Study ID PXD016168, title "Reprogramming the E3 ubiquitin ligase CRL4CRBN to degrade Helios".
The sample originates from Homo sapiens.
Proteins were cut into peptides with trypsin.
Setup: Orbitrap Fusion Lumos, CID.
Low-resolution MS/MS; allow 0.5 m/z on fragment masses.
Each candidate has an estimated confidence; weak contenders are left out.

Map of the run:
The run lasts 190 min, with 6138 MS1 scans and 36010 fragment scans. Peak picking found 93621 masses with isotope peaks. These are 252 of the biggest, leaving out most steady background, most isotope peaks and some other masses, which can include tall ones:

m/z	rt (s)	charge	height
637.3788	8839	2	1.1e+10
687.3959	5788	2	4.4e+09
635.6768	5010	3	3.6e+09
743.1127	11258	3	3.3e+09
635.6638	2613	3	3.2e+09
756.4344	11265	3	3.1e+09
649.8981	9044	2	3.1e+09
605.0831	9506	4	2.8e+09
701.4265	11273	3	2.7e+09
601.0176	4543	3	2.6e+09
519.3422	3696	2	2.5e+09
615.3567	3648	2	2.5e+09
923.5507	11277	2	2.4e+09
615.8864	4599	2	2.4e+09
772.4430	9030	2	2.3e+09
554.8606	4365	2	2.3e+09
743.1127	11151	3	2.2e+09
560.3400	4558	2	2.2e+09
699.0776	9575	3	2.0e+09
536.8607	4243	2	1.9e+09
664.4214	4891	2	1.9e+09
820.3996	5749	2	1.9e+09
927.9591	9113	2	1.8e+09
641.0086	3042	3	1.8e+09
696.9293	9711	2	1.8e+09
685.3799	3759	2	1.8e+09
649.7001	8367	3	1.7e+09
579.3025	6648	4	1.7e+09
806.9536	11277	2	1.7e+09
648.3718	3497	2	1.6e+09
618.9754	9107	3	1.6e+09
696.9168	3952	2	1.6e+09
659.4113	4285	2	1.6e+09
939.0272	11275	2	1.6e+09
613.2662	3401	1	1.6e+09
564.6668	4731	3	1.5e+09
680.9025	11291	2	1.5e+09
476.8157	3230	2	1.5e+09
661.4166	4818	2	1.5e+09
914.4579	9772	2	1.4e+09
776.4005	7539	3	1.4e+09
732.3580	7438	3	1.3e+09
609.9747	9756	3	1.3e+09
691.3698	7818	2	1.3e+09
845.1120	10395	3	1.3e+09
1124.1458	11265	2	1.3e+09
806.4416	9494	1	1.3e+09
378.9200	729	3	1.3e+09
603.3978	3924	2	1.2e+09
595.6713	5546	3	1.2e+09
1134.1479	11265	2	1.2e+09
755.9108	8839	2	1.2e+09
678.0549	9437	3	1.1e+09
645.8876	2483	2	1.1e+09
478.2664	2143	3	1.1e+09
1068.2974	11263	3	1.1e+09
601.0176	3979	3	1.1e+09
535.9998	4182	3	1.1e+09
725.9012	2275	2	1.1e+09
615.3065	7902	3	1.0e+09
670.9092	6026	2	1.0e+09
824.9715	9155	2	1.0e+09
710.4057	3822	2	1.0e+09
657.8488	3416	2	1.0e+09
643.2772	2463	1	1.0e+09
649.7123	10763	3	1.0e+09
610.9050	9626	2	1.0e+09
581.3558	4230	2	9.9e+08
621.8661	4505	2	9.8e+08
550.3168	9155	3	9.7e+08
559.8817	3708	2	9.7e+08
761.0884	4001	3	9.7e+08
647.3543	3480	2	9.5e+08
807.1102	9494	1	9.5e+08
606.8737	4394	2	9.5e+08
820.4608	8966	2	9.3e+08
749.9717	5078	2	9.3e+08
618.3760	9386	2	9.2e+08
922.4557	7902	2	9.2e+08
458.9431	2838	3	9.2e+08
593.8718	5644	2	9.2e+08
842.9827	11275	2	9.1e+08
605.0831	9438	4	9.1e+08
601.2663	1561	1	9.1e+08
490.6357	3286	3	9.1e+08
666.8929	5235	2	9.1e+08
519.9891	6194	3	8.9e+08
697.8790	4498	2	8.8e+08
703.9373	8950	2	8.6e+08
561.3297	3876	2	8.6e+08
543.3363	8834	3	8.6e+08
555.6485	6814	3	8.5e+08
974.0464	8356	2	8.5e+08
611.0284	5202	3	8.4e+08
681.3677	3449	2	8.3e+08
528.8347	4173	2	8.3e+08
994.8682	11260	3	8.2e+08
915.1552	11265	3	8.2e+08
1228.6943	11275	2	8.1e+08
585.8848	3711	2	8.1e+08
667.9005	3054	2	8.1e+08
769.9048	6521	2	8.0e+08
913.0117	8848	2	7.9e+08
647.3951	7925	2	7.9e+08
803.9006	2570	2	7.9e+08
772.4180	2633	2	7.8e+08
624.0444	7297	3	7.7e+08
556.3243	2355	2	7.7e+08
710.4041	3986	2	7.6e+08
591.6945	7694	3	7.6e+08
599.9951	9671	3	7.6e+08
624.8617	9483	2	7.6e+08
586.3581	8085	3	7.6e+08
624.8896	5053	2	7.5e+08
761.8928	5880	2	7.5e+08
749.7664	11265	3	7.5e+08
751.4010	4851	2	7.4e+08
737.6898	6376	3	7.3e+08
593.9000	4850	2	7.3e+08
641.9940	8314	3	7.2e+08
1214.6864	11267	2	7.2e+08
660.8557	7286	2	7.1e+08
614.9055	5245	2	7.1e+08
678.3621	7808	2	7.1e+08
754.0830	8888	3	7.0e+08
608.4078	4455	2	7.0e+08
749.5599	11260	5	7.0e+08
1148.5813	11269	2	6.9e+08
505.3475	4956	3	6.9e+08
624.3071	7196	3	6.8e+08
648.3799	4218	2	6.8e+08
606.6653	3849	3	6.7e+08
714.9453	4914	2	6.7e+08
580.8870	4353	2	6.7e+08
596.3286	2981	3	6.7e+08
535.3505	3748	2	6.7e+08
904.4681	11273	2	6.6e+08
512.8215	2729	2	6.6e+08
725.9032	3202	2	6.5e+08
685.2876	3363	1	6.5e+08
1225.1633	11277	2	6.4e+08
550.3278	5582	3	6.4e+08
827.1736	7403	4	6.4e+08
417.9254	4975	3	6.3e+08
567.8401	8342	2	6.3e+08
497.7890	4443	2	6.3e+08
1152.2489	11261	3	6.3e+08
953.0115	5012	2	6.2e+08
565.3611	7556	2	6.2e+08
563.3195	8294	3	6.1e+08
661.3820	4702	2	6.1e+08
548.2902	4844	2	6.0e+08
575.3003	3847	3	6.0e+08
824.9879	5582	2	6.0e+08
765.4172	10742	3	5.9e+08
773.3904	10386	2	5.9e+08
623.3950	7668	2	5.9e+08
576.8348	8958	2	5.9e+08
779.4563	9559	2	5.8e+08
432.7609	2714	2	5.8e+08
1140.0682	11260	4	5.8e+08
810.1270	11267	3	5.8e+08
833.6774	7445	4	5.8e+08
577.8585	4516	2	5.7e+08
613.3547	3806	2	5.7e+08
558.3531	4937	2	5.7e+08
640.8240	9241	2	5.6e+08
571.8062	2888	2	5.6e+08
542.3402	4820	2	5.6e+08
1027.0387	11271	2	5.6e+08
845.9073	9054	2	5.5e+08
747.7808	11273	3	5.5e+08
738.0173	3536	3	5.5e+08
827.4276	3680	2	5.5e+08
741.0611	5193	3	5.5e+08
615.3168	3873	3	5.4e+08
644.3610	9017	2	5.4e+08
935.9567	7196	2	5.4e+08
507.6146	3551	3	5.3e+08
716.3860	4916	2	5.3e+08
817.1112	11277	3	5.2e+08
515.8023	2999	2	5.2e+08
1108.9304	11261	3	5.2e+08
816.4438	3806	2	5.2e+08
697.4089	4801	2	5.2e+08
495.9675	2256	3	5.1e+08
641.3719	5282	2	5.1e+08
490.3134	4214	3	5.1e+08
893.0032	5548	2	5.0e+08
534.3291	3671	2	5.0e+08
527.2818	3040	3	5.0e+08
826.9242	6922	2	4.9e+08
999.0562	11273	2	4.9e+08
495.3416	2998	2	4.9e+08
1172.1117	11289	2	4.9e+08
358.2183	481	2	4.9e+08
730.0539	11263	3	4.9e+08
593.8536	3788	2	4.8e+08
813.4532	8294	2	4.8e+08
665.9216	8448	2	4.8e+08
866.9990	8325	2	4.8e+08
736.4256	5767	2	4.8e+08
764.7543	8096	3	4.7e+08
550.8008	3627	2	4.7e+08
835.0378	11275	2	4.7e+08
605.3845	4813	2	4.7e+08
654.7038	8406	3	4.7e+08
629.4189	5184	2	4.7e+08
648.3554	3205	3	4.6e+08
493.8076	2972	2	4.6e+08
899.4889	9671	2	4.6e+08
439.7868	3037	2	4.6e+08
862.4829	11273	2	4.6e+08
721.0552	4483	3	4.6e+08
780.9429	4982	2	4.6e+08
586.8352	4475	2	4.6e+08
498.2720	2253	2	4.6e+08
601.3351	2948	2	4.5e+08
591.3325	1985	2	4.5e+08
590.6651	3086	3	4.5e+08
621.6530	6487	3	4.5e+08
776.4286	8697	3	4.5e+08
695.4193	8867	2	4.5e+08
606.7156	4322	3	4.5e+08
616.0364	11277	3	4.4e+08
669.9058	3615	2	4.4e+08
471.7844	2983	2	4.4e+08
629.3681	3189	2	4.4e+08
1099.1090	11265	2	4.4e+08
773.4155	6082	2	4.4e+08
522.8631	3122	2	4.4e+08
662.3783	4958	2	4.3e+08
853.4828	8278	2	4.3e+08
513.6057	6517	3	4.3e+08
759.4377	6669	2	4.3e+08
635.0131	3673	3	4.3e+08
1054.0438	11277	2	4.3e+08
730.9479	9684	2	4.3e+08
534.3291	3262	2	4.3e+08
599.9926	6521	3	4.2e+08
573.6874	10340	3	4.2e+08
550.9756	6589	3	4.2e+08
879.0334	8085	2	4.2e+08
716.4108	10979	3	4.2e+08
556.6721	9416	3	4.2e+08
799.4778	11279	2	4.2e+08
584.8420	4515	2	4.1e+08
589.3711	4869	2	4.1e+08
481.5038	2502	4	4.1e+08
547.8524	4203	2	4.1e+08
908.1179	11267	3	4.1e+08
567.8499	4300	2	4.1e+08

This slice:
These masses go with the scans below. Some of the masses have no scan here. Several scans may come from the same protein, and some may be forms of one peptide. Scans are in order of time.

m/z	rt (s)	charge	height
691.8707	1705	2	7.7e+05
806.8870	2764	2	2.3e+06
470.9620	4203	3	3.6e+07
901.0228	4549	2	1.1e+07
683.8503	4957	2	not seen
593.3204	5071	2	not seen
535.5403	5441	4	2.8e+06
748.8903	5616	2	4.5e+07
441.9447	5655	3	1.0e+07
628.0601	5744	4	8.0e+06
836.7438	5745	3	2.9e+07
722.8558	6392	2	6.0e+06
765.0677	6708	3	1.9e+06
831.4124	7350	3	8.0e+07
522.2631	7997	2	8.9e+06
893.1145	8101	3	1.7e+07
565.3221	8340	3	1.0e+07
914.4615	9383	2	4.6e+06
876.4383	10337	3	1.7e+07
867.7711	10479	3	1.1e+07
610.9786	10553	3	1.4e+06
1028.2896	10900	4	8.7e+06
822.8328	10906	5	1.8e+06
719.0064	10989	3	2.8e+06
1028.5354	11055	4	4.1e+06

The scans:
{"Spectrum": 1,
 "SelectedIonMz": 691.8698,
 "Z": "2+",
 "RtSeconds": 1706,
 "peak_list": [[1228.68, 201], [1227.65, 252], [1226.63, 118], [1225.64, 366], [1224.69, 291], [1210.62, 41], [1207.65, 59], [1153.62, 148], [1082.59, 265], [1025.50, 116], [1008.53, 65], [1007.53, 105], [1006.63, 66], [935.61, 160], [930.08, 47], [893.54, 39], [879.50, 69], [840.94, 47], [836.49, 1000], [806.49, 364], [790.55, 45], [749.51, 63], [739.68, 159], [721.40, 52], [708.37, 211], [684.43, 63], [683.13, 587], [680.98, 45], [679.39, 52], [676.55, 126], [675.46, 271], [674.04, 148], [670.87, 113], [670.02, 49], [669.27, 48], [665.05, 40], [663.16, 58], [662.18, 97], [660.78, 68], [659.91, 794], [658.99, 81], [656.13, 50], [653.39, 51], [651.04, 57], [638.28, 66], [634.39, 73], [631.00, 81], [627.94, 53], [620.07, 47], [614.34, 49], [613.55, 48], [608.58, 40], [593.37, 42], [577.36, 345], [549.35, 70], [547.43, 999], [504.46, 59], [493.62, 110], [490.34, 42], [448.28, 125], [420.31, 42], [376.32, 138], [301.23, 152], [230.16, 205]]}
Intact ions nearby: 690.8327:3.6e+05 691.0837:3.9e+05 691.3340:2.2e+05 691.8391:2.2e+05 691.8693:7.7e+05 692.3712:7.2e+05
Top hit: (tmt)-AFEGSDGNK(tmt) (prob. 0.99)
Ion assignments: {"b1": 301.23, "y1": 376.32, "a2": 420.31, "b2": 448.28, "y2": 490.34, "y3": 547.43, "a3": 549.35, "b3": 577.36, "b4": 634.39, "prec-H2O(2+)": 683.13, "b5": 721.40, "y5": 749.51, "y6": 806.49, "b6": 836.49, "b7": 893.54, "y7": 935.61, "b8": 1007.53, "b8+i": 1008.53, "y8": 1082.59}

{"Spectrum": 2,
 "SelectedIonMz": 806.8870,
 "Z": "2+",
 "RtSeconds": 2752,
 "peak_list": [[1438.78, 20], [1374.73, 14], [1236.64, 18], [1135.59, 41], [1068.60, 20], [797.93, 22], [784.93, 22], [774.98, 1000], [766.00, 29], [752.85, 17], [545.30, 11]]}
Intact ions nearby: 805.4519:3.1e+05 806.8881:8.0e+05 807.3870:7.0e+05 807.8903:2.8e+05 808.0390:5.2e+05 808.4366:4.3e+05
Top hit: (tmt)-M(ox)TPYGC(cam)LPTGDR (prob. 0.90)
Ion assignments: {"y5": 545.30, "prec-H2O(2+)": 797.93, "b7": 1068.60, "y10": 1135.59, "y11": 1236.64, "b11": 1438.78}

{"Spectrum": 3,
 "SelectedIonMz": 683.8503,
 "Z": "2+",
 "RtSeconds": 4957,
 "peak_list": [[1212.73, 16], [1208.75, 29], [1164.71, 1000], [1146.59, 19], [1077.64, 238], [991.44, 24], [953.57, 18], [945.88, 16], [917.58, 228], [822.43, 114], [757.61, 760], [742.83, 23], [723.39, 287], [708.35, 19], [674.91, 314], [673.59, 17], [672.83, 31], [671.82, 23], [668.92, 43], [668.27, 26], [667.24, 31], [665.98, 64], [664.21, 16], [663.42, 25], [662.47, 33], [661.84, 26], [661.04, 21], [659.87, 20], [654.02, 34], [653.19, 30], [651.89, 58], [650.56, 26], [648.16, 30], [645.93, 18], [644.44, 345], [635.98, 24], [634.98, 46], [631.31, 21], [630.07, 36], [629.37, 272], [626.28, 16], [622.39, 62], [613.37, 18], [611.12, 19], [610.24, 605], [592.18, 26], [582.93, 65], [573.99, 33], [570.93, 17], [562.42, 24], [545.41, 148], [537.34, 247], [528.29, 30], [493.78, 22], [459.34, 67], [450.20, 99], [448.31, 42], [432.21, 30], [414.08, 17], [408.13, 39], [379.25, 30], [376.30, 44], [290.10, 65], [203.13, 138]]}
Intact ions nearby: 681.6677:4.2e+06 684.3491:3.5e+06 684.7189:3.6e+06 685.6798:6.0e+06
Top hit: (tmt)-TTIVIC(cam)C(cam)SPS (prob. 0.99)
Ion assignments: {"y2": 203.13, "y3": 290.10, "y4": 450.20, "b3": 545.41, "y5-H2O": 592.18, "y5": 610.24, "y5+i": 611.12, "b4": 644.44, "prec-H2O(2+)": 674.91, "y6": 723.39, "b5": 757.61, "y7": 822.43, "b6": 917.58, "b7": 1077.64, "b8-H2O": 1146.59, "b8": 1164.71}

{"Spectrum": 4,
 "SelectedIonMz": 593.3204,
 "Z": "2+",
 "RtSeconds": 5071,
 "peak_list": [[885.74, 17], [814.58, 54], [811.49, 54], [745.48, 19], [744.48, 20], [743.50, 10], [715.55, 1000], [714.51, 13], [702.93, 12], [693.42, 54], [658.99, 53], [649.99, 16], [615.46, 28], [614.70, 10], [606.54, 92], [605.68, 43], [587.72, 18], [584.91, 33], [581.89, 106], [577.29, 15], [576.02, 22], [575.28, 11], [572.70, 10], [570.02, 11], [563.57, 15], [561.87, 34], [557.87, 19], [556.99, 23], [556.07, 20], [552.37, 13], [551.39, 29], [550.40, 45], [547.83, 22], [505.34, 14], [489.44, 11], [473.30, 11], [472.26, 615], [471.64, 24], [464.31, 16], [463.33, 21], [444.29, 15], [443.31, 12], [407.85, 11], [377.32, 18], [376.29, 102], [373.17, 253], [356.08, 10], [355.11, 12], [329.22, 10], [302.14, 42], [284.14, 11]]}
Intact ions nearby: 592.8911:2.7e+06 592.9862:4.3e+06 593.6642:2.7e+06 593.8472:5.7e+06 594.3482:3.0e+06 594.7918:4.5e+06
Top hit: no peptide assigned

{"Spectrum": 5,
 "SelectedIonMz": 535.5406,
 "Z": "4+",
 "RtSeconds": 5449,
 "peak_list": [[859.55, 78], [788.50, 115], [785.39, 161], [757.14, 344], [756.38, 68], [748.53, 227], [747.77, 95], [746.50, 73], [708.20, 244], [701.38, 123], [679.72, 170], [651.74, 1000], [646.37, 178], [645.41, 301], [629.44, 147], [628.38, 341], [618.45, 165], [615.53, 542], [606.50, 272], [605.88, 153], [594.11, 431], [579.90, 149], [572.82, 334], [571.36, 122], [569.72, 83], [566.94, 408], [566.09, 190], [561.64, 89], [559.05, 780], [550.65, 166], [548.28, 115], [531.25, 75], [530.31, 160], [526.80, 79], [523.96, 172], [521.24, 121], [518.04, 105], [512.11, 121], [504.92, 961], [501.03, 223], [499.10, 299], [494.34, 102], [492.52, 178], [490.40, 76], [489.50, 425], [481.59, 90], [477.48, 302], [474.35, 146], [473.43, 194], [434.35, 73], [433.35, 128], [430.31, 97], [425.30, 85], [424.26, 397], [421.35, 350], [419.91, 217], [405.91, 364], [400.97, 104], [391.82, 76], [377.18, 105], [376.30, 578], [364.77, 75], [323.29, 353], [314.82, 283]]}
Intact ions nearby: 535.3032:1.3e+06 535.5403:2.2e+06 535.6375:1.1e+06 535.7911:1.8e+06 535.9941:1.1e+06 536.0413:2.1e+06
Top hit: (tmt)-GHFGPIN(deam)SVAFHPDGK(tmt) (prob. 0.95)
Ion assignments: {"b4(2+)": 314.82, "y4(2+)": 323.29, "y1": 376.30, "y1+i": 377.18, "y5(2+)": 391.82, "b6(2+)": 419.91, "b2": 424.26, "b2+i": 425.30, "y2": 433.35, "b7(2+)": 477.48, "y7(2+)": 501.03, "y12(3+)": 504.92, "y3-H2O": 530.31, "y3-H2O+i": 531.25, "y3": 548.28, "y8(2+)": 550.65, "b3": 571.36, "y14(3+)": 572.82, "y9(2+)": 594.11, "b10(2+)": 605.88, "b4": 628.38, "b4+i": 629.44, "y4": 645.41, "y10(2+)": 651.74, "b11(2+)": 679.72, "y11(2+)": 708.20, "y12(2+)": 756.38}

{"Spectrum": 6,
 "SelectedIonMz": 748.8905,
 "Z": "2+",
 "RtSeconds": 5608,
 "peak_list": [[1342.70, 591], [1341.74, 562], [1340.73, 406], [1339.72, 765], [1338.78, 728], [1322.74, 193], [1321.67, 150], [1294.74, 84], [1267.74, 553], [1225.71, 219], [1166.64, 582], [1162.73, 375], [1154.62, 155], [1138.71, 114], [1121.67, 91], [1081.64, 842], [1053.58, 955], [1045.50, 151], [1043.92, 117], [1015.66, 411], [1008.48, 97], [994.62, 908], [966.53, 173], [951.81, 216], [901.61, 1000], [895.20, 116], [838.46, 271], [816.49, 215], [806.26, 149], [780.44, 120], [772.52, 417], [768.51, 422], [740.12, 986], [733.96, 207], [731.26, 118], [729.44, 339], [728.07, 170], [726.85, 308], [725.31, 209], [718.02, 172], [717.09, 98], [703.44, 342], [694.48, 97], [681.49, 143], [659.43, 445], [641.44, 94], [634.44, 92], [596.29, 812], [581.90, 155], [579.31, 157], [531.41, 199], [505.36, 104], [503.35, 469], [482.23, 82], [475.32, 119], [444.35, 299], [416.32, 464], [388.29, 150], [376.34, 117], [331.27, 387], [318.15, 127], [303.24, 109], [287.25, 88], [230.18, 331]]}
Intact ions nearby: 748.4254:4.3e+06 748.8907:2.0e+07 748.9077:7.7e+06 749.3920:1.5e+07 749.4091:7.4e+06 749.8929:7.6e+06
Top hit: (tmt)-TISQLENFC(cam)R (prob. 0.99)
Ion assignments: {"a1": 303.24, "y2-NH3": 318.15, "b1": 331.27, "a2": 416.32, "b2": 444.35, "y3": 482.23, "a3": 503.35, "b3": 531.41, "y4-NH3": 579.31, "y4": 596.29, "b4-H2O": 641.44, "b4": 659.43, "y5": 725.31, "prec-H2O(2+)": 740.12, "b5": 772.52, "y6": 838.46, "b6": 901.61, "y7": 966.53, "b7": 1015.66, "y8": 1053.58, "b8": 1162.73, "y9": 1166.64, "a9": 1294.74, "b9": 1322.74}

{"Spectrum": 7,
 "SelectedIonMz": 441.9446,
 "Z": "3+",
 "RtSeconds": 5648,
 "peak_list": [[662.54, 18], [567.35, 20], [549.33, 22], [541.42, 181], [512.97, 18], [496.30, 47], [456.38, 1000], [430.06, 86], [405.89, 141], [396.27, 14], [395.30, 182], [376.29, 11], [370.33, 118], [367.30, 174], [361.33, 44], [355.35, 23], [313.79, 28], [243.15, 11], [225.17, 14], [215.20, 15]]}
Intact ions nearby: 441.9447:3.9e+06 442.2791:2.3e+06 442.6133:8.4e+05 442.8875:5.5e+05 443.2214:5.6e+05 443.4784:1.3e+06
Top hit: ELGITALHIK(tmt) (prob. 0.99)
Ion assignments: {"y3(2+)": 313.79, "y8-H2O(3+)": 355.35, "y4(2+)": 370.33, "b4-H2O": 395.30, "b4-H2O+i": 396.27, "y5(2+)": 405.89, "y6(2+)": 456.38, "b5-H2O": 496.30, "y8(2+)": 541.42}

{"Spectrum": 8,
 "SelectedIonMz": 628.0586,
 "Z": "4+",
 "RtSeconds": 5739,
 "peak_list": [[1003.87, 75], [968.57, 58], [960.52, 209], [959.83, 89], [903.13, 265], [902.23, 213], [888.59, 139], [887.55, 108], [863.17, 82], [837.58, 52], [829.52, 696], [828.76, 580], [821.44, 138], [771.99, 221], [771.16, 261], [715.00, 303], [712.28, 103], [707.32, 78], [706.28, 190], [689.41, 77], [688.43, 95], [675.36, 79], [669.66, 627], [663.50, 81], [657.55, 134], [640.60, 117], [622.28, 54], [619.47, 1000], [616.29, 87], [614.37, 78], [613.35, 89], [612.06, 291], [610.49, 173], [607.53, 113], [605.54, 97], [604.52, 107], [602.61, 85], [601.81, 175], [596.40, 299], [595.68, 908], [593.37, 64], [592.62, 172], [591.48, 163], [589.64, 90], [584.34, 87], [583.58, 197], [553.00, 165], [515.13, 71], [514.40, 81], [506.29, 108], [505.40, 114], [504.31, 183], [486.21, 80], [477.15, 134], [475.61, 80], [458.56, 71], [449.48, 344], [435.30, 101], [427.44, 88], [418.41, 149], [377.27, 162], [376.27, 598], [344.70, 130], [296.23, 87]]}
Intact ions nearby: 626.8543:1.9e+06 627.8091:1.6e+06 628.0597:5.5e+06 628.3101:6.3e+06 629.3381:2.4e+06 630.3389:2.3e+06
Top hit: (tmt)-IAC(cam)HEEPVM(ox)DLDFDSQK(tmt) via the M+1 peak (prob. 0.65)
Ion assignments: {"y3(2+)": 296.23, "y1": 376.27, "y1+i": 377.27, "y5(2+)": 427.44, "y2-H2O": 486.21, "y2": 504.31, "b8(2+)": 583.58, "y3": 591.48, "y4-H2O": 688.43, "y4": 706.28, "y4+i": 707.32, "b12(2+)": 828.76, "b13(2+)": 902.23, "y6": 968.57}

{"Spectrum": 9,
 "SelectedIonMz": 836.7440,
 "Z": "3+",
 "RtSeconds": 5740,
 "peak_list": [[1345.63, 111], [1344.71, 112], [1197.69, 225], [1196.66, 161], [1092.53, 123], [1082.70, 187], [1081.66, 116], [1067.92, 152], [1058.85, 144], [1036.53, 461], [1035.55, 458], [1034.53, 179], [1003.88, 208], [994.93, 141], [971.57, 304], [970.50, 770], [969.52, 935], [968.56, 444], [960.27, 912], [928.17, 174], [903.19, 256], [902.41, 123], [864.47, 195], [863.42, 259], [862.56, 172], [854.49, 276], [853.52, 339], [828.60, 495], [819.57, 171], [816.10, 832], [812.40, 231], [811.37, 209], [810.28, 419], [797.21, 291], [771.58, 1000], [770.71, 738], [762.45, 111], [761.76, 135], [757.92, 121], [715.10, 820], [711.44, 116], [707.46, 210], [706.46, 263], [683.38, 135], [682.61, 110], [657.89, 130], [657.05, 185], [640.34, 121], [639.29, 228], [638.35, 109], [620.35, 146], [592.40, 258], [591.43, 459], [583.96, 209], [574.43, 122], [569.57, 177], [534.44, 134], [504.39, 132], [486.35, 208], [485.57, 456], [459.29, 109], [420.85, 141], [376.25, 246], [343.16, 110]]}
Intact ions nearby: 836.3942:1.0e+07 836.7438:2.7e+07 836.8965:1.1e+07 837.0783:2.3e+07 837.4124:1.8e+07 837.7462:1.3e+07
Top hit: (tmt)-IAC(cam)HEEPVM(ox)DLDFDSQK(tmt) (prob. 0.99)
Ion assignments: {"b1": 343.16, "y1": 376.25, "b5(2+)": 420.85, "b6(2+)": 485.57, "y2": 504.39, "y3": 591.43, "b9(2+)": 657.05, "y4": 706.46, "b4": 711.44, "y11(2+)": 770.71, "b12-H2O(2+)": 819.57, "b12(2+)": 828.60, "y5": 853.52, "y6": 968.56, "b6": 969.52, "y7": 1081.66, "y8": 1196.66}

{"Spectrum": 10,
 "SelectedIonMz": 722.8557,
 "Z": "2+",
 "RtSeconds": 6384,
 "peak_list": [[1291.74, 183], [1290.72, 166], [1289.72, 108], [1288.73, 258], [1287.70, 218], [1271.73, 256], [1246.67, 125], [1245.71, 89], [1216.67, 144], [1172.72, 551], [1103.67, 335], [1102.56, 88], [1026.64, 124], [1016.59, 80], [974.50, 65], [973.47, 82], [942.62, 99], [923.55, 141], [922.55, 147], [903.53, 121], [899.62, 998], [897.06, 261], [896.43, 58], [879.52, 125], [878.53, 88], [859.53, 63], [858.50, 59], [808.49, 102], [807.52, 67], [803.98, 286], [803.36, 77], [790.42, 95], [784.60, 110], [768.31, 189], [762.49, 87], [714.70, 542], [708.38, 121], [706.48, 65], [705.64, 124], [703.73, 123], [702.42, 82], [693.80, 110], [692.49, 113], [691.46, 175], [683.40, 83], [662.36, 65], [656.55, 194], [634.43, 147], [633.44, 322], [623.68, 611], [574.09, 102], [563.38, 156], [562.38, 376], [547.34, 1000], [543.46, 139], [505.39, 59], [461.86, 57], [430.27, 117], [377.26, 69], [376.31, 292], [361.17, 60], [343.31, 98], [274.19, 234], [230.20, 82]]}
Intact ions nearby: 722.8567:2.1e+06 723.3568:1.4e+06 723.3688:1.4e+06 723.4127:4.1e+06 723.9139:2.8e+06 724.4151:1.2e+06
Top hit: (tmt)-NC(cam)GFVAFMNR (prob. 0.90)
Ion assignments: {"b4-NH3": 691.46, "b4": 708.38, "prec-NH3(2+)": 714.70, "b5-NH3": 790.42, "b5": 807.52, "b6": 878.53}

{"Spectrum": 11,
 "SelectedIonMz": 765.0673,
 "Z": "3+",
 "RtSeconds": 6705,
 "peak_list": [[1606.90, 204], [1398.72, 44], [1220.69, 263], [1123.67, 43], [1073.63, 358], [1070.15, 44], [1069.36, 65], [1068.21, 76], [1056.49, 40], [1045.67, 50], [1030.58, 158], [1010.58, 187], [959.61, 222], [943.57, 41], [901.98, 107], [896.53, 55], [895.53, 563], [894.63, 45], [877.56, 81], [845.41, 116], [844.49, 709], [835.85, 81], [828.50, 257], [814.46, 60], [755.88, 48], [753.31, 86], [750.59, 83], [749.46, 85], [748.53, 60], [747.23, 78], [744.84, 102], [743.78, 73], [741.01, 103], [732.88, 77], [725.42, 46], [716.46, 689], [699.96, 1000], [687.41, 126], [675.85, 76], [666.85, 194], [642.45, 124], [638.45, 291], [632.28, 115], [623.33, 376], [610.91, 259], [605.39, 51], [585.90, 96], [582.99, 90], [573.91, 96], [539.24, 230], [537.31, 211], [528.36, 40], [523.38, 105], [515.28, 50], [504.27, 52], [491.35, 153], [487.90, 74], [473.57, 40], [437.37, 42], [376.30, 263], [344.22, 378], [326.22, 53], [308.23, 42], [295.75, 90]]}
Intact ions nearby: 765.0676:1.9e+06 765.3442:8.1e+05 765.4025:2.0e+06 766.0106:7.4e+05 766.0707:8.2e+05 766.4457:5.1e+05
Top hit: (tmt)-WRN(deam)GETVPIDEQFDK(tmt) (prob. 0.98)
Ion assignments: {"b3(2+)": 344.22, "y1": 376.30, "b5(2+)": 437.37, "b6(2+)": 487.90, "y2": 491.35, "b7-H2O(2+)": 528.36, "b7(2+)": 537.31, "b8(2+)": 585.90, "y8(2+)": 610.91, "y3": 638.45, "b9(2+)": 642.45, "b3": 687.41, "b10(2+)": 699.96, "a4": 716.46, "y4-H2O": 748.53, "y4-NH3": 749.46, "b12(2+)": 828.50, "y5-H2O": 877.56, "y5": 895.53, "y5+i": 896.53, "b13(2+)": 901.98, "b14(2+)": 959.61, "y6": 1010.58, "b7-NH3": 1056.49, "b7": 1073.63, "y7": 1123.67, "y8": 1220.69, "b10": 1398.72, "y12": 1606.90}

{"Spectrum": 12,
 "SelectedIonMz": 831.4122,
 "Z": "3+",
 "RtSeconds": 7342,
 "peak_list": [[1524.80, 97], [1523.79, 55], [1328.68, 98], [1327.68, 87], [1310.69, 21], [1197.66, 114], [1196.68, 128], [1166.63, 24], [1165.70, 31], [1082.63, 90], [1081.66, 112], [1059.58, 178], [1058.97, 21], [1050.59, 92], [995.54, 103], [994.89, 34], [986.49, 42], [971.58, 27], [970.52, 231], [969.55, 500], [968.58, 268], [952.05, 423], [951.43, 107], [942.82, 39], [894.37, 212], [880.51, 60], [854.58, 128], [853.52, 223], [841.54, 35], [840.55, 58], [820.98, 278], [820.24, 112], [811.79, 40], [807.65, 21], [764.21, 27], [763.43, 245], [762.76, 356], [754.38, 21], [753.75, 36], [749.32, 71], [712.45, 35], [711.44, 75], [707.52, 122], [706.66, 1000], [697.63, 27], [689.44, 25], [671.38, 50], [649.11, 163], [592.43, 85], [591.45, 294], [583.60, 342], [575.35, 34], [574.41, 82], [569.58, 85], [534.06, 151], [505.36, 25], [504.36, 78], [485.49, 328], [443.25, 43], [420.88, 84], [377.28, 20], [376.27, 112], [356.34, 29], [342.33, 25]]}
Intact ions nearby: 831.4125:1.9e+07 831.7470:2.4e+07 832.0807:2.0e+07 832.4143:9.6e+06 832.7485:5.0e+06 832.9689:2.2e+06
Compared with scan 9, the neutral mass is about 16.00 Da lighter. Shared peaks include that scan's b6(2+), y1, y2, y3, y5, y6, y7 and y8. Shifted by that mass, divided by the ion's charge: scan 9's b9(2+) to 649.11.
Top hit: (tmt)-IAC(cam)HEEPVMDLDFDSQK(tmt) (prob. 0.99)
Ion assignments: {"b4(2+)": 356.34, "y1": 376.27, "y1+i": 377.28, "b5(2+)": 420.88, "b6(2+)": 485.49, "y2": 504.36, "y2+i": 505.36, "b7(2+)": 534.06, "b8(2+)": 583.60, "y3": 591.45, "y3+i": 592.43, "b9(2+)": 649.11, "y4-NH3": 689.44, "b10(2+) or y4": 706.66, "b4": 711.44, "b4+i": 712.45, "y11(2+) or b11(2+)": 762.76, "b5": 840.55, "b5+i": 841.54, "y5": 853.52, "y5+i": 854.58, "b13(2+)": 894.37, "y6": 968.58, "b6": 969.55, "b6+i": 970.52, "b15(2+)": 994.89, "b16(2+)": 1058.97, "y7": 1081.66, "y7+i": 1082.63, "b8": 1165.70, "b8+i": 1166.63, "y8": 1196.68, "y8+i": 1197.66, "y9-NH3": 1310.69, "y9": 1327.68, "y11": 1523.79, "b11": 1524.80}

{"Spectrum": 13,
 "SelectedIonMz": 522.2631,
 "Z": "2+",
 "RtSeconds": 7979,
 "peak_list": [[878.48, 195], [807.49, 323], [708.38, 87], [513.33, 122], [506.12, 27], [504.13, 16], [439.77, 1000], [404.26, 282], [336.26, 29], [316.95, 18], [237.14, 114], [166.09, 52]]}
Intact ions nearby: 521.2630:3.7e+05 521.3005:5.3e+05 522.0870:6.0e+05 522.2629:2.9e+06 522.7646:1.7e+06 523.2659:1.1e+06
Compared with scan 10, the neutral mass is about 401.19 Da lighter. The peaks in common include scan 10's b4, b5 and b6.
Top hit: (tmt)-NC(cam)GFVAF (prob. 0.99)
Ion assignments: {"y1": 166.09, "y2": 237.14, "y3": 336.26, "prec-H2O(2+)": 513.33, "b4": 708.38, "b5": 807.49, "b6": 878.48}

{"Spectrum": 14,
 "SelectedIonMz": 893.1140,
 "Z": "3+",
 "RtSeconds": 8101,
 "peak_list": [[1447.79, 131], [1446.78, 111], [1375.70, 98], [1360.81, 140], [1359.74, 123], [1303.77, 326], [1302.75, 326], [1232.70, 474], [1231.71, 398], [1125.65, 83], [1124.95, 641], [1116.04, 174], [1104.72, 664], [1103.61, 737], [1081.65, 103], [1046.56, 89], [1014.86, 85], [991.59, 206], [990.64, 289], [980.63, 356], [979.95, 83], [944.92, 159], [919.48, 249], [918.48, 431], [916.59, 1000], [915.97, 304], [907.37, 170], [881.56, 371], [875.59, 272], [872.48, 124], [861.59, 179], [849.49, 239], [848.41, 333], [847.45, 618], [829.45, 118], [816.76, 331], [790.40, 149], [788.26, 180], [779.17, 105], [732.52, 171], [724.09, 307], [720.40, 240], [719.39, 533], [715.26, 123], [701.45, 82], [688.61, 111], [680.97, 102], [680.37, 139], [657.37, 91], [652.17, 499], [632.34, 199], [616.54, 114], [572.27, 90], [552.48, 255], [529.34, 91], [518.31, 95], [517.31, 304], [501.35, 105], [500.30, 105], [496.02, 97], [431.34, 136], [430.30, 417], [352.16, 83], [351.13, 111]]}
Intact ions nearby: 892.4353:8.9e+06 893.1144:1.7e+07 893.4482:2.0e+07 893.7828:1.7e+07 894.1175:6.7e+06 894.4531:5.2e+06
Top hit: (tmt)-ELFIEEIQAGSQGQAGASDSPSAR (prob. 0.99)
Ion assignments: {"y4": 430.30, "y4+i": 431.34, "b6(2+)": 496.02, "y5-NH3": 500.30, "y5": 517.31, "y5+i": 518.31, "y12(2+)": 552.48, "y13(2+)": 616.54, "y6": 632.34, "y15(2+)": 688.61, "y7-H2O": 701.45, "y7": 719.39, "y7+i": 720.40, "y16(2+)": 724.09, "b4": 732.52, "b12-H2O(2+) or y17-H2O(2+)": 779.17, "b12(2+) or y17(2+)": 788.26, "y8": 790.40, "b13(2+)": 816.76, "y9-H2O": 829.45, "y9": 847.45, "y9+i": 848.41, "b5": 861.59, "b15(2+)": 915.97, "y10": 918.48, "y10+i": 919.48, "b17(2+)": 979.95, "b6": 990.64, "b6+i": 991.59, "y11": 1046.56, "y12 or y22(2+)": 1103.61, "b20(2+)": 1124.95, "b8 or y13": 1231.71, "b9": 1302.75, "b9+i": 1303.77, "b10": 1359.74, "y15": 1375.70, "b11 or y16": 1446.78}

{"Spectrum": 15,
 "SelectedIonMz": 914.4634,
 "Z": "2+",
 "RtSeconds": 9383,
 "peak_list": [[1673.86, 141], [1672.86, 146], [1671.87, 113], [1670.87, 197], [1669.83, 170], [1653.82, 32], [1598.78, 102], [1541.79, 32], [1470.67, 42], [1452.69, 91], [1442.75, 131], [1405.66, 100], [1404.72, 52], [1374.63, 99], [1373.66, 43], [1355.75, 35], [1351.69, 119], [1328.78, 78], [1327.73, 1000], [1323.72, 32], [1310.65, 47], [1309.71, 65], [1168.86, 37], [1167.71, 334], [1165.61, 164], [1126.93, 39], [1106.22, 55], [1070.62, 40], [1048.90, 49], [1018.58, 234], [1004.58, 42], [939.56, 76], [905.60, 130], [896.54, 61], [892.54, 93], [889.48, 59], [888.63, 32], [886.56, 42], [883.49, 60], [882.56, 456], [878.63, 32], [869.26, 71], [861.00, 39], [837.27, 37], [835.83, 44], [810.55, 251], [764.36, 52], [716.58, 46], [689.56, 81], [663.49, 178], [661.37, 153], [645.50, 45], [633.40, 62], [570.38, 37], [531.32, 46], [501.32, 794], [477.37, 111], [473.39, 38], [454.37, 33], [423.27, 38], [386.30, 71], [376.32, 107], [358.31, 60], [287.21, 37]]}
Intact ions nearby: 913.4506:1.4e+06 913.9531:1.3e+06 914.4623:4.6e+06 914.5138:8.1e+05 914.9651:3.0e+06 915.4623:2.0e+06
Top hit: (tmt)-GVDC(cam)PMEFWTK(tmt) (prob. 0.99)
Ion assignments: {"b1": 287.21, "y1": 376.32, "b2": 386.30, "a3": 473.39, "y2": 477.37, "b3": 501.32, "a4": 633.40, "y3-H2O": 645.50, "b4": 661.37, "y3": 663.49, "y4": 810.55, "b6": 889.48, "prec-H2O(2+)": 905.60, "y5": 939.56, "b7": 1018.58, "y6": 1070.62, "b8": 1165.61, "y7": 1167.71, "y7+i": 1168.86, "y8-H2O": 1309.71, "a9": 1323.72, "y8": 1327.73, "y8+i": 1328.78, "b9": 1351.69, "y9": 1442.75, "b10": 1452.69, "y10": 1541.79}

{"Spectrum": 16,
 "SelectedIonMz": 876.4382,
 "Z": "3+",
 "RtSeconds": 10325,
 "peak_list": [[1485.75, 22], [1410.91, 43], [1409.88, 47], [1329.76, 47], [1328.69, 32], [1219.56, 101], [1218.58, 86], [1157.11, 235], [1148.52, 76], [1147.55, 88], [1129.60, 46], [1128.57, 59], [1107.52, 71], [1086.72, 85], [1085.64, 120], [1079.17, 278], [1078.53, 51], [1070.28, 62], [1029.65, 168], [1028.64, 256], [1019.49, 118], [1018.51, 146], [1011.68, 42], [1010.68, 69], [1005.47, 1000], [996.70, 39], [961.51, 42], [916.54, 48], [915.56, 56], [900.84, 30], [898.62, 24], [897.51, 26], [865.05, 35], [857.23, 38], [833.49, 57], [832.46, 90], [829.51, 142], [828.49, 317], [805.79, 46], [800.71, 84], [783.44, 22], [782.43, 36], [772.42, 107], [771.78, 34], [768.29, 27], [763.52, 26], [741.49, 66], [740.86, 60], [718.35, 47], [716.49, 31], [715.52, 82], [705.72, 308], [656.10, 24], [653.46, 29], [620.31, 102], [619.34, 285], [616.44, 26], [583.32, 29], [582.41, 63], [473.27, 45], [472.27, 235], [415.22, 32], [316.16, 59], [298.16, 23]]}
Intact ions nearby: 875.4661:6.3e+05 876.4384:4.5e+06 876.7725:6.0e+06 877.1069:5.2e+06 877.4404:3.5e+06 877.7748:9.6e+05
Top hit: (tmt)-EEQVISLGPQVAEGENVFGVC(cam)H (prob. 0.99)
Ion assignments: {"y2-H2O": 298.16, "y2": 316.16, "y3": 415.22, "y4": 472.27, "y4+i": 473.27, "b3": 616.44, "y5": 619.34, "y5+i": 620.31, "b11(2+)": 705.72, "b4": 715.52, "b4+i": 716.49, "y6": 718.35, "y15(2+)": 800.71, "b5": 828.49, "b5+i": 829.51, "y7": 832.46, "y7+i": 833.49, "b6-H2O": 897.51, "b6": 915.56, "y8": 961.51, "b17(2+)": 1005.47, "b7-H2O": 1010.68, "y9": 1018.51, "y9+i": 1019.49, "b7": 1028.64, "b7+i": 1029.65, "b18(2+)": 1078.53, "b8": 1085.64, "b8+i": 1086.72, "y10": 1147.55, "y10+i": 1148.52, "y11": 1218.58, "b11": 1409.88, "b11+i": 1410.91}

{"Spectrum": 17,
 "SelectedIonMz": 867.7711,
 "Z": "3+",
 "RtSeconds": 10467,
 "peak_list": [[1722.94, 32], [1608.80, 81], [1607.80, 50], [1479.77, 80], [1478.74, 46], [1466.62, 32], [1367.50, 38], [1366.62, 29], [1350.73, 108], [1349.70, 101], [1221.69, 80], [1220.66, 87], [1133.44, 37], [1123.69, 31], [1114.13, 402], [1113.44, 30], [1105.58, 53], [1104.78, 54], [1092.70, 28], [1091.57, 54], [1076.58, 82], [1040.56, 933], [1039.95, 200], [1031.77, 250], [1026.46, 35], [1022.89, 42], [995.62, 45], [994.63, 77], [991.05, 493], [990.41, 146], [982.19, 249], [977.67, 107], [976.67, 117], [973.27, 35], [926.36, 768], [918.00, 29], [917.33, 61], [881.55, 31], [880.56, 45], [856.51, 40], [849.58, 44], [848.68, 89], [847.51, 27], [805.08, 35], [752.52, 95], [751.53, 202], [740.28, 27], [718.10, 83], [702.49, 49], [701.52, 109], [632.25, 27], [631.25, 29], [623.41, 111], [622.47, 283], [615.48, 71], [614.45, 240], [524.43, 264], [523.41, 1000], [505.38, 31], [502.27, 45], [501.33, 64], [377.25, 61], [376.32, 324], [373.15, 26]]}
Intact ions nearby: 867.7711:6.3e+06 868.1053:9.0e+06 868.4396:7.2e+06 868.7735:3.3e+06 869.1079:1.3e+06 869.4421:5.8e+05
Top hit: (tmt)-ASLLSFQDEEEENEEVFK(tmt) (prob. 0.99)
Ion assignments: {"y1": 376.32, "y1+i": 377.25, "b3": 501.33, "y2-H2O": 505.38, "y2": 523.41, "y2+i": 524.43, "b4": 614.45, "b4+i": 615.48, "y3": 622.47, "y3+i": 623.41, "b5": 701.52, "b5+i": 702.49, "y4": 751.53, "y4+i": 752.52, "b6": 848.68, "b6+i": 849.58, "y5": 880.56, "y5+i": 881.55, "b14(2+)": 926.36, "b7": 976.67, "b15(2+)": 990.41, "b16(2+)": 1039.95, "b8": 1091.57, "b8+i": 1092.70, "y7": 1123.69, "b9": 1220.66, "b9+i": 1221.69, "b10": 1349.70, "b11": 1478.74, "b12": 1607.80, "y11-NH3": 1608.80}

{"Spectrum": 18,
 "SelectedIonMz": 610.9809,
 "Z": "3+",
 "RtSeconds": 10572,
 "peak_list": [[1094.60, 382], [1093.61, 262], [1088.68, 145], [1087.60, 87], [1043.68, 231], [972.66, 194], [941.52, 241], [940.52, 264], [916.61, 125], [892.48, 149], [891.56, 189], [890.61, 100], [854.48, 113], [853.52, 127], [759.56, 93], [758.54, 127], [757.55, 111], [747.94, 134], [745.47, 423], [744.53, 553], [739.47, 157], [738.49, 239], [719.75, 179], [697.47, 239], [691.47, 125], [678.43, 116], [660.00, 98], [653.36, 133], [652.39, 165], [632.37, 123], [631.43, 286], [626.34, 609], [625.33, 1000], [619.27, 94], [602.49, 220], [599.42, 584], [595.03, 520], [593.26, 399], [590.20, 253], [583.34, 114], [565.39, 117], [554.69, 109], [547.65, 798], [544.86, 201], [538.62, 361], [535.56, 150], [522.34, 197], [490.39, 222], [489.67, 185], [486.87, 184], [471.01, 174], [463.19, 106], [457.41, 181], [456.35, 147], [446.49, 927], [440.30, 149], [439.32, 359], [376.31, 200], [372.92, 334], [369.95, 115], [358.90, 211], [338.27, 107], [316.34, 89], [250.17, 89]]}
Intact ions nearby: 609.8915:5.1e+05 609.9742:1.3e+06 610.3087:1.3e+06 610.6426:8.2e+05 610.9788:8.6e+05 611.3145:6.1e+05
Top hit: (tmt)-LC(cam)QIFSDLN(deam)ATYR (prob. 0.90)
Ion assignments: {"y2": 338.27, "y6(2+)": 369.95, "b4(2+)": 372.92, "y3": 439.32, "b5(2+)": 446.49, "y8(2+)": 471.01, "b7-H2O(2+)": 538.62, "b7(2+)": 547.65, "b8-H2O(2+)": 595.03, "y5": 625.33, "b3": 631.43, "b3+i": 632.37, "b9-H2O(2+)": 652.39, "y6": 738.49, "b4": 744.53, "y7": 853.52, "b5": 891.56, "y8": 940.52, "y9": 1087.60, "b7": 1093.61}

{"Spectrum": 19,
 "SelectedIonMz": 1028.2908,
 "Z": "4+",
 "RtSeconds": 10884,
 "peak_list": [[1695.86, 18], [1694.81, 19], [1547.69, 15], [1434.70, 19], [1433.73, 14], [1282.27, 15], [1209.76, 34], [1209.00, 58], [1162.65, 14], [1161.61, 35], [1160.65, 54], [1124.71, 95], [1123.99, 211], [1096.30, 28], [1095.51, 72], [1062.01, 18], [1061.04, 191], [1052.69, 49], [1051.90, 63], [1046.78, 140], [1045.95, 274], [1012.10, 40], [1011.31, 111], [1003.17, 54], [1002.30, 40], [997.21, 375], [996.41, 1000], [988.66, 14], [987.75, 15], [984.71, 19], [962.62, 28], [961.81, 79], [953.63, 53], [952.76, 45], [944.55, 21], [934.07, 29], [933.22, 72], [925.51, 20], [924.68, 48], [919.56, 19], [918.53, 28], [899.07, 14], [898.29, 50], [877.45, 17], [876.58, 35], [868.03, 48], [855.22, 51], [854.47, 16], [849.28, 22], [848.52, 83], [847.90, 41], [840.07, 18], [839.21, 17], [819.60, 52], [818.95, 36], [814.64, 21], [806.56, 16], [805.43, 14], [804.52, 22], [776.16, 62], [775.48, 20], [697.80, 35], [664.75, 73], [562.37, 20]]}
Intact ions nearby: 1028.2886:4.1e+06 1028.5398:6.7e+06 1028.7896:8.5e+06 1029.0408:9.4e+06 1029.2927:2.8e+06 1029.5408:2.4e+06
Top hit: (tmt)-GAGFNQNNGAGSENFGLGVVPVSASPSSVEVHPVLEK(tmt) (prob. 0.90)
Ion assignments: {"b4": 562.37, "y12(2+)": 775.48, "b6": 804.52, "b6+i": 805.43, "y5": 814.64, "y13(2+)": 818.95, "b7": 918.53, "b7+i": 919.56, "y17(2+)": 996.41, "b19(2+)": 1011.31, "y18(2+)": 1045.95, "y20(2+)": 1123.99, "b10": 1160.65, "y22(2+)": 1209.00}

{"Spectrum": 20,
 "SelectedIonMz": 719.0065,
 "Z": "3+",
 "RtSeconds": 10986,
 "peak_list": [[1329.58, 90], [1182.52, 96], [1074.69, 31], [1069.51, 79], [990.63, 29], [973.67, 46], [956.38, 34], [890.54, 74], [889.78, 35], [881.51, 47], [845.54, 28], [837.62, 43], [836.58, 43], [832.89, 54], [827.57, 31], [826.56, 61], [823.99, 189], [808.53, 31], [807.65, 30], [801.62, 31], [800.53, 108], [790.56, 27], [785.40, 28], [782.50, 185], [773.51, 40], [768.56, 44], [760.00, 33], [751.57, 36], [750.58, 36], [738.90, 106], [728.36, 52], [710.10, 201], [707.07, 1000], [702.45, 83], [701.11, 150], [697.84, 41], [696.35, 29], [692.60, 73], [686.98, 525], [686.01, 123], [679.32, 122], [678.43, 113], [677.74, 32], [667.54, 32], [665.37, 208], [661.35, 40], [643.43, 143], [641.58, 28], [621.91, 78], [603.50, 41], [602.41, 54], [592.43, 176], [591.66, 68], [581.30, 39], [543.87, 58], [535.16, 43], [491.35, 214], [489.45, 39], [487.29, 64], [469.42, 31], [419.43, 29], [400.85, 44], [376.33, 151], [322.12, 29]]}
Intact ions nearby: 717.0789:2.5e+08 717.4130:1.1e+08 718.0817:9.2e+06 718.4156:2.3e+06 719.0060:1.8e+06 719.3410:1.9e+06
Top hit: TC(cam)GFDFGGNIIM(ox)FSTDK(tmt) (prob. 0.99)
Ion assignments: {"y1": 376.33, "y6(2+)": 487.29, "y2": 491.35, "y7(2+)": 543.87, "b5": 581.30, "y3": 592.43, "b12(2+)": 665.37, "y4": 679.32, "y10(2+)": 686.01, "b6": 728.36, "b13(2+)": 738.90, "b14(2+)": 782.50, "b7": 785.40, "y5-H2O": 808.53, "b15-H2O(2+)": 823.99, "y5": 826.56, "y5+i": 827.57, "b15(2+)": 832.89, "y13(2+)": 845.54, "b16(2+)": 890.54, "b9": 956.38, "y6": 973.67, "b10": 1069.51, "b11": 1182.52, "b12": 1329.58}

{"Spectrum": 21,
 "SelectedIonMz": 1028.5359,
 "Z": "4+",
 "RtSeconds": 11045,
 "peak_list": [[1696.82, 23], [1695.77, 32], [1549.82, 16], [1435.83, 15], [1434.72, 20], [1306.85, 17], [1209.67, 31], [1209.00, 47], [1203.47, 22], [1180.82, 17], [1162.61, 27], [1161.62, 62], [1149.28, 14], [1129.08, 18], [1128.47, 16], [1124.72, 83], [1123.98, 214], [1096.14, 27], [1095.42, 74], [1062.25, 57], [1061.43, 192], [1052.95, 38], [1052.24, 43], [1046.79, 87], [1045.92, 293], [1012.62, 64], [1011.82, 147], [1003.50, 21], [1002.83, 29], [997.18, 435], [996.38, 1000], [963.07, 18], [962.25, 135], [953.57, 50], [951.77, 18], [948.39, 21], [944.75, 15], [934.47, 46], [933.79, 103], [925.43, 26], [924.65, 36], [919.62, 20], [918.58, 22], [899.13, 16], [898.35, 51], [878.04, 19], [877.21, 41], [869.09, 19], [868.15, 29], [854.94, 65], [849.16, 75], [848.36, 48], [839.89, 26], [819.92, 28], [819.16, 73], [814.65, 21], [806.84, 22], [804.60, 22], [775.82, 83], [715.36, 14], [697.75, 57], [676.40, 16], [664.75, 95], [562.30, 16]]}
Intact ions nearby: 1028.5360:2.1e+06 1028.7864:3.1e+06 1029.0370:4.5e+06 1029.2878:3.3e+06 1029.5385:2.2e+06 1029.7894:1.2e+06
Compared with scan 19, this peptide measures about 0.98 Da heavier. The peaks in common include scan 19's b7, y5, y12(2+), y13(2+), y17(2+), y18(2+), y20(2+) and y22(2+).
Top hit: (tmt)-GAGFNQNN(deam)GAGSENFGLGVVPVSASPSSVEVHPVLEK(tmt) (prob. 0.70); alternatively (tmt)-GAGFNQN(deam)NGAGSENFGLGVVPVSASPSSVEVHPVLEK(tmt) (prob. 0.10)
Ion assignments, assuming the first: {"b5": 676.40, "y12(2+)": 775.82, "b6": 804.60, "y5": 814.65, "y13(2+)": 819.16, "b7": 918.58, "b17(2+) or y6-H2O": 933.79, "y6-NH3": 934.47, "b18(2+)": 962.25, "y17(2+)": 996.38, "b19(2+)": 1011.82, "y18(2+)": 1045.92, "b20-H2O(2+)": 1052.24, "b20(2+)": 1061.43, "y19(2+)": 1095.42, "y20(2+)": 1123.98, "y22(2+)": 1209.00, "b15": 1695.77, "b15+i": 1696.82}

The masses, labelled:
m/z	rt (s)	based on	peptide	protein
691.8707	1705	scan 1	(tmt)-AFEGSDGNK(tmt)	U2SURP
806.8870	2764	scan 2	(tmt)-M(ox)TPYGC(cam)LPTGDR	PIK3CD
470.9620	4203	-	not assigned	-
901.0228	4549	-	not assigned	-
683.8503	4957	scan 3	(tmt)-TTIVIC(cam)C(cam)SPS	KIF5B (or a close relative)
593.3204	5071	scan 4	not assigned	-
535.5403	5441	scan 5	(tmt)-GHFGPIN(deam)SVAFHPDGK(tmt)	EIF3I
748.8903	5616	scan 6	(tmt)-TISQLENFC(cam)R	PAXBP1
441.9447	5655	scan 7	ELGITALHIK(tmt)	RPS14
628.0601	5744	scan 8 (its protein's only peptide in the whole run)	(tmt)-IAC(cam)HEEPVM(ox)DLDFDSQK(tmt) via the M+1 peak (uncertain)	GNB1L, if the peptide is right (rests on one peptide)
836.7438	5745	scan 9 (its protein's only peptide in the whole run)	(tmt)-IAC(cam)HEEPVM(ox)DLDFDSQK(tmt)	GNB1L (rests on one peptide)
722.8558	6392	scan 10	(tmt)-NC(cam)GFVAFMNR	U2SURP
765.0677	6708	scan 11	(tmt)-WRN(deam)GETVPIDEQFDK(tmt)	KIF5B
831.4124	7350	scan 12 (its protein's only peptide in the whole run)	(tmt)-IAC(cam)HEEPVMDLDFDSQK(tmt)	GNB1L (rests on one peptide)
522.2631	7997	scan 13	(tmt)-NC(cam)GFVAF	U2SURP
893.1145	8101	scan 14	(tmt)-ELFIEEIQAGSQGQAGASDSPSAR	CUX1
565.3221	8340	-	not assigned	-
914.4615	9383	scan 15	(tmt)-GVDC(cam)PMEFWTK(tmt)	PIK3CD
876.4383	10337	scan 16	(tmt)-EEQVISLGPQVAEGENVFGVC(cam)H	RPS14
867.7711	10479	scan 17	(tmt)-ASLLSFQDEEEENEEVFK(tmt)	PAXBP1
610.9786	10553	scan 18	(tmt)-LC(cam)QIFSDLN(deam)ATYR	U2SURP
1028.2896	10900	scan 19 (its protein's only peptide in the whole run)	(tmt)-GAGFNQNNGAGSENFGLGVVPVSASPSSVEVHPVLEK(tmt)	YTHDF3 (rests on one peptide)
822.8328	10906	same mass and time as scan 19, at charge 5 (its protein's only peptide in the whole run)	(tmt)-GAGFNQNNGAGSENFGLGVVPVSASPSSVEVHPVLEK(tmt)	YTHDF3 (rests on one peptide)
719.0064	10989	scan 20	TC(cam)GFDFGGNIIM(ox)FSTDK(tmt)	EIF3I
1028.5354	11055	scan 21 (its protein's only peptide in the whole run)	(tmt)-GAGFNQNN(deam)GAGSENFGLGVVPVSASPSSVEVHPVLEK(tmt) (uncertain)	YTHDF3, if the peptide is right (rests on one peptide)

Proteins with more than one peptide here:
- Scans 1, 10, 13 and 18: 4 peptides of U2 snRNP-associated SURP motif-containing protein (U2SURP, O15042). These scans cover residues 123-131, 319-328 and 623-635 of its 1029 residues.
- Scans 2 and 15: 2 peptides of Phosphatidylinositol 4,5-bisphosphate 3-kinase catalytic subunit delta isoform (PIK3CD, O00329). These scans cover residues 4-14 and 810-821 of its 1044 residues.
- Scans 3 and 11: 2 peptides of Kinesin-1 heavy chain (KIF5B, P33176). These scans cover residues 296-305 and 368-382 of its 963 residues. 1 of the peptides could also come from a close relative.
- Scans 5 and 20: 2 peptides of Eukaryotic translation initiation factor 3 subunit I (EIF3I, Q13347). These scans cover residues 98-114 and 283-298 of its 325 residues.
- Scans 6 and 17: 2 peptides of PAX3- and PAX7-binding protein 1 (PAXBP1, Q9Y5B6). These scans cover residues 104-121 and 845-854 of its 917 residues.
- Scans 7 and 16: 2 peptides of Small ribosomal subunit protein uS11 (RPS14, P62263). These scans cover residues 11-32 and 87-96 of its 151 residues.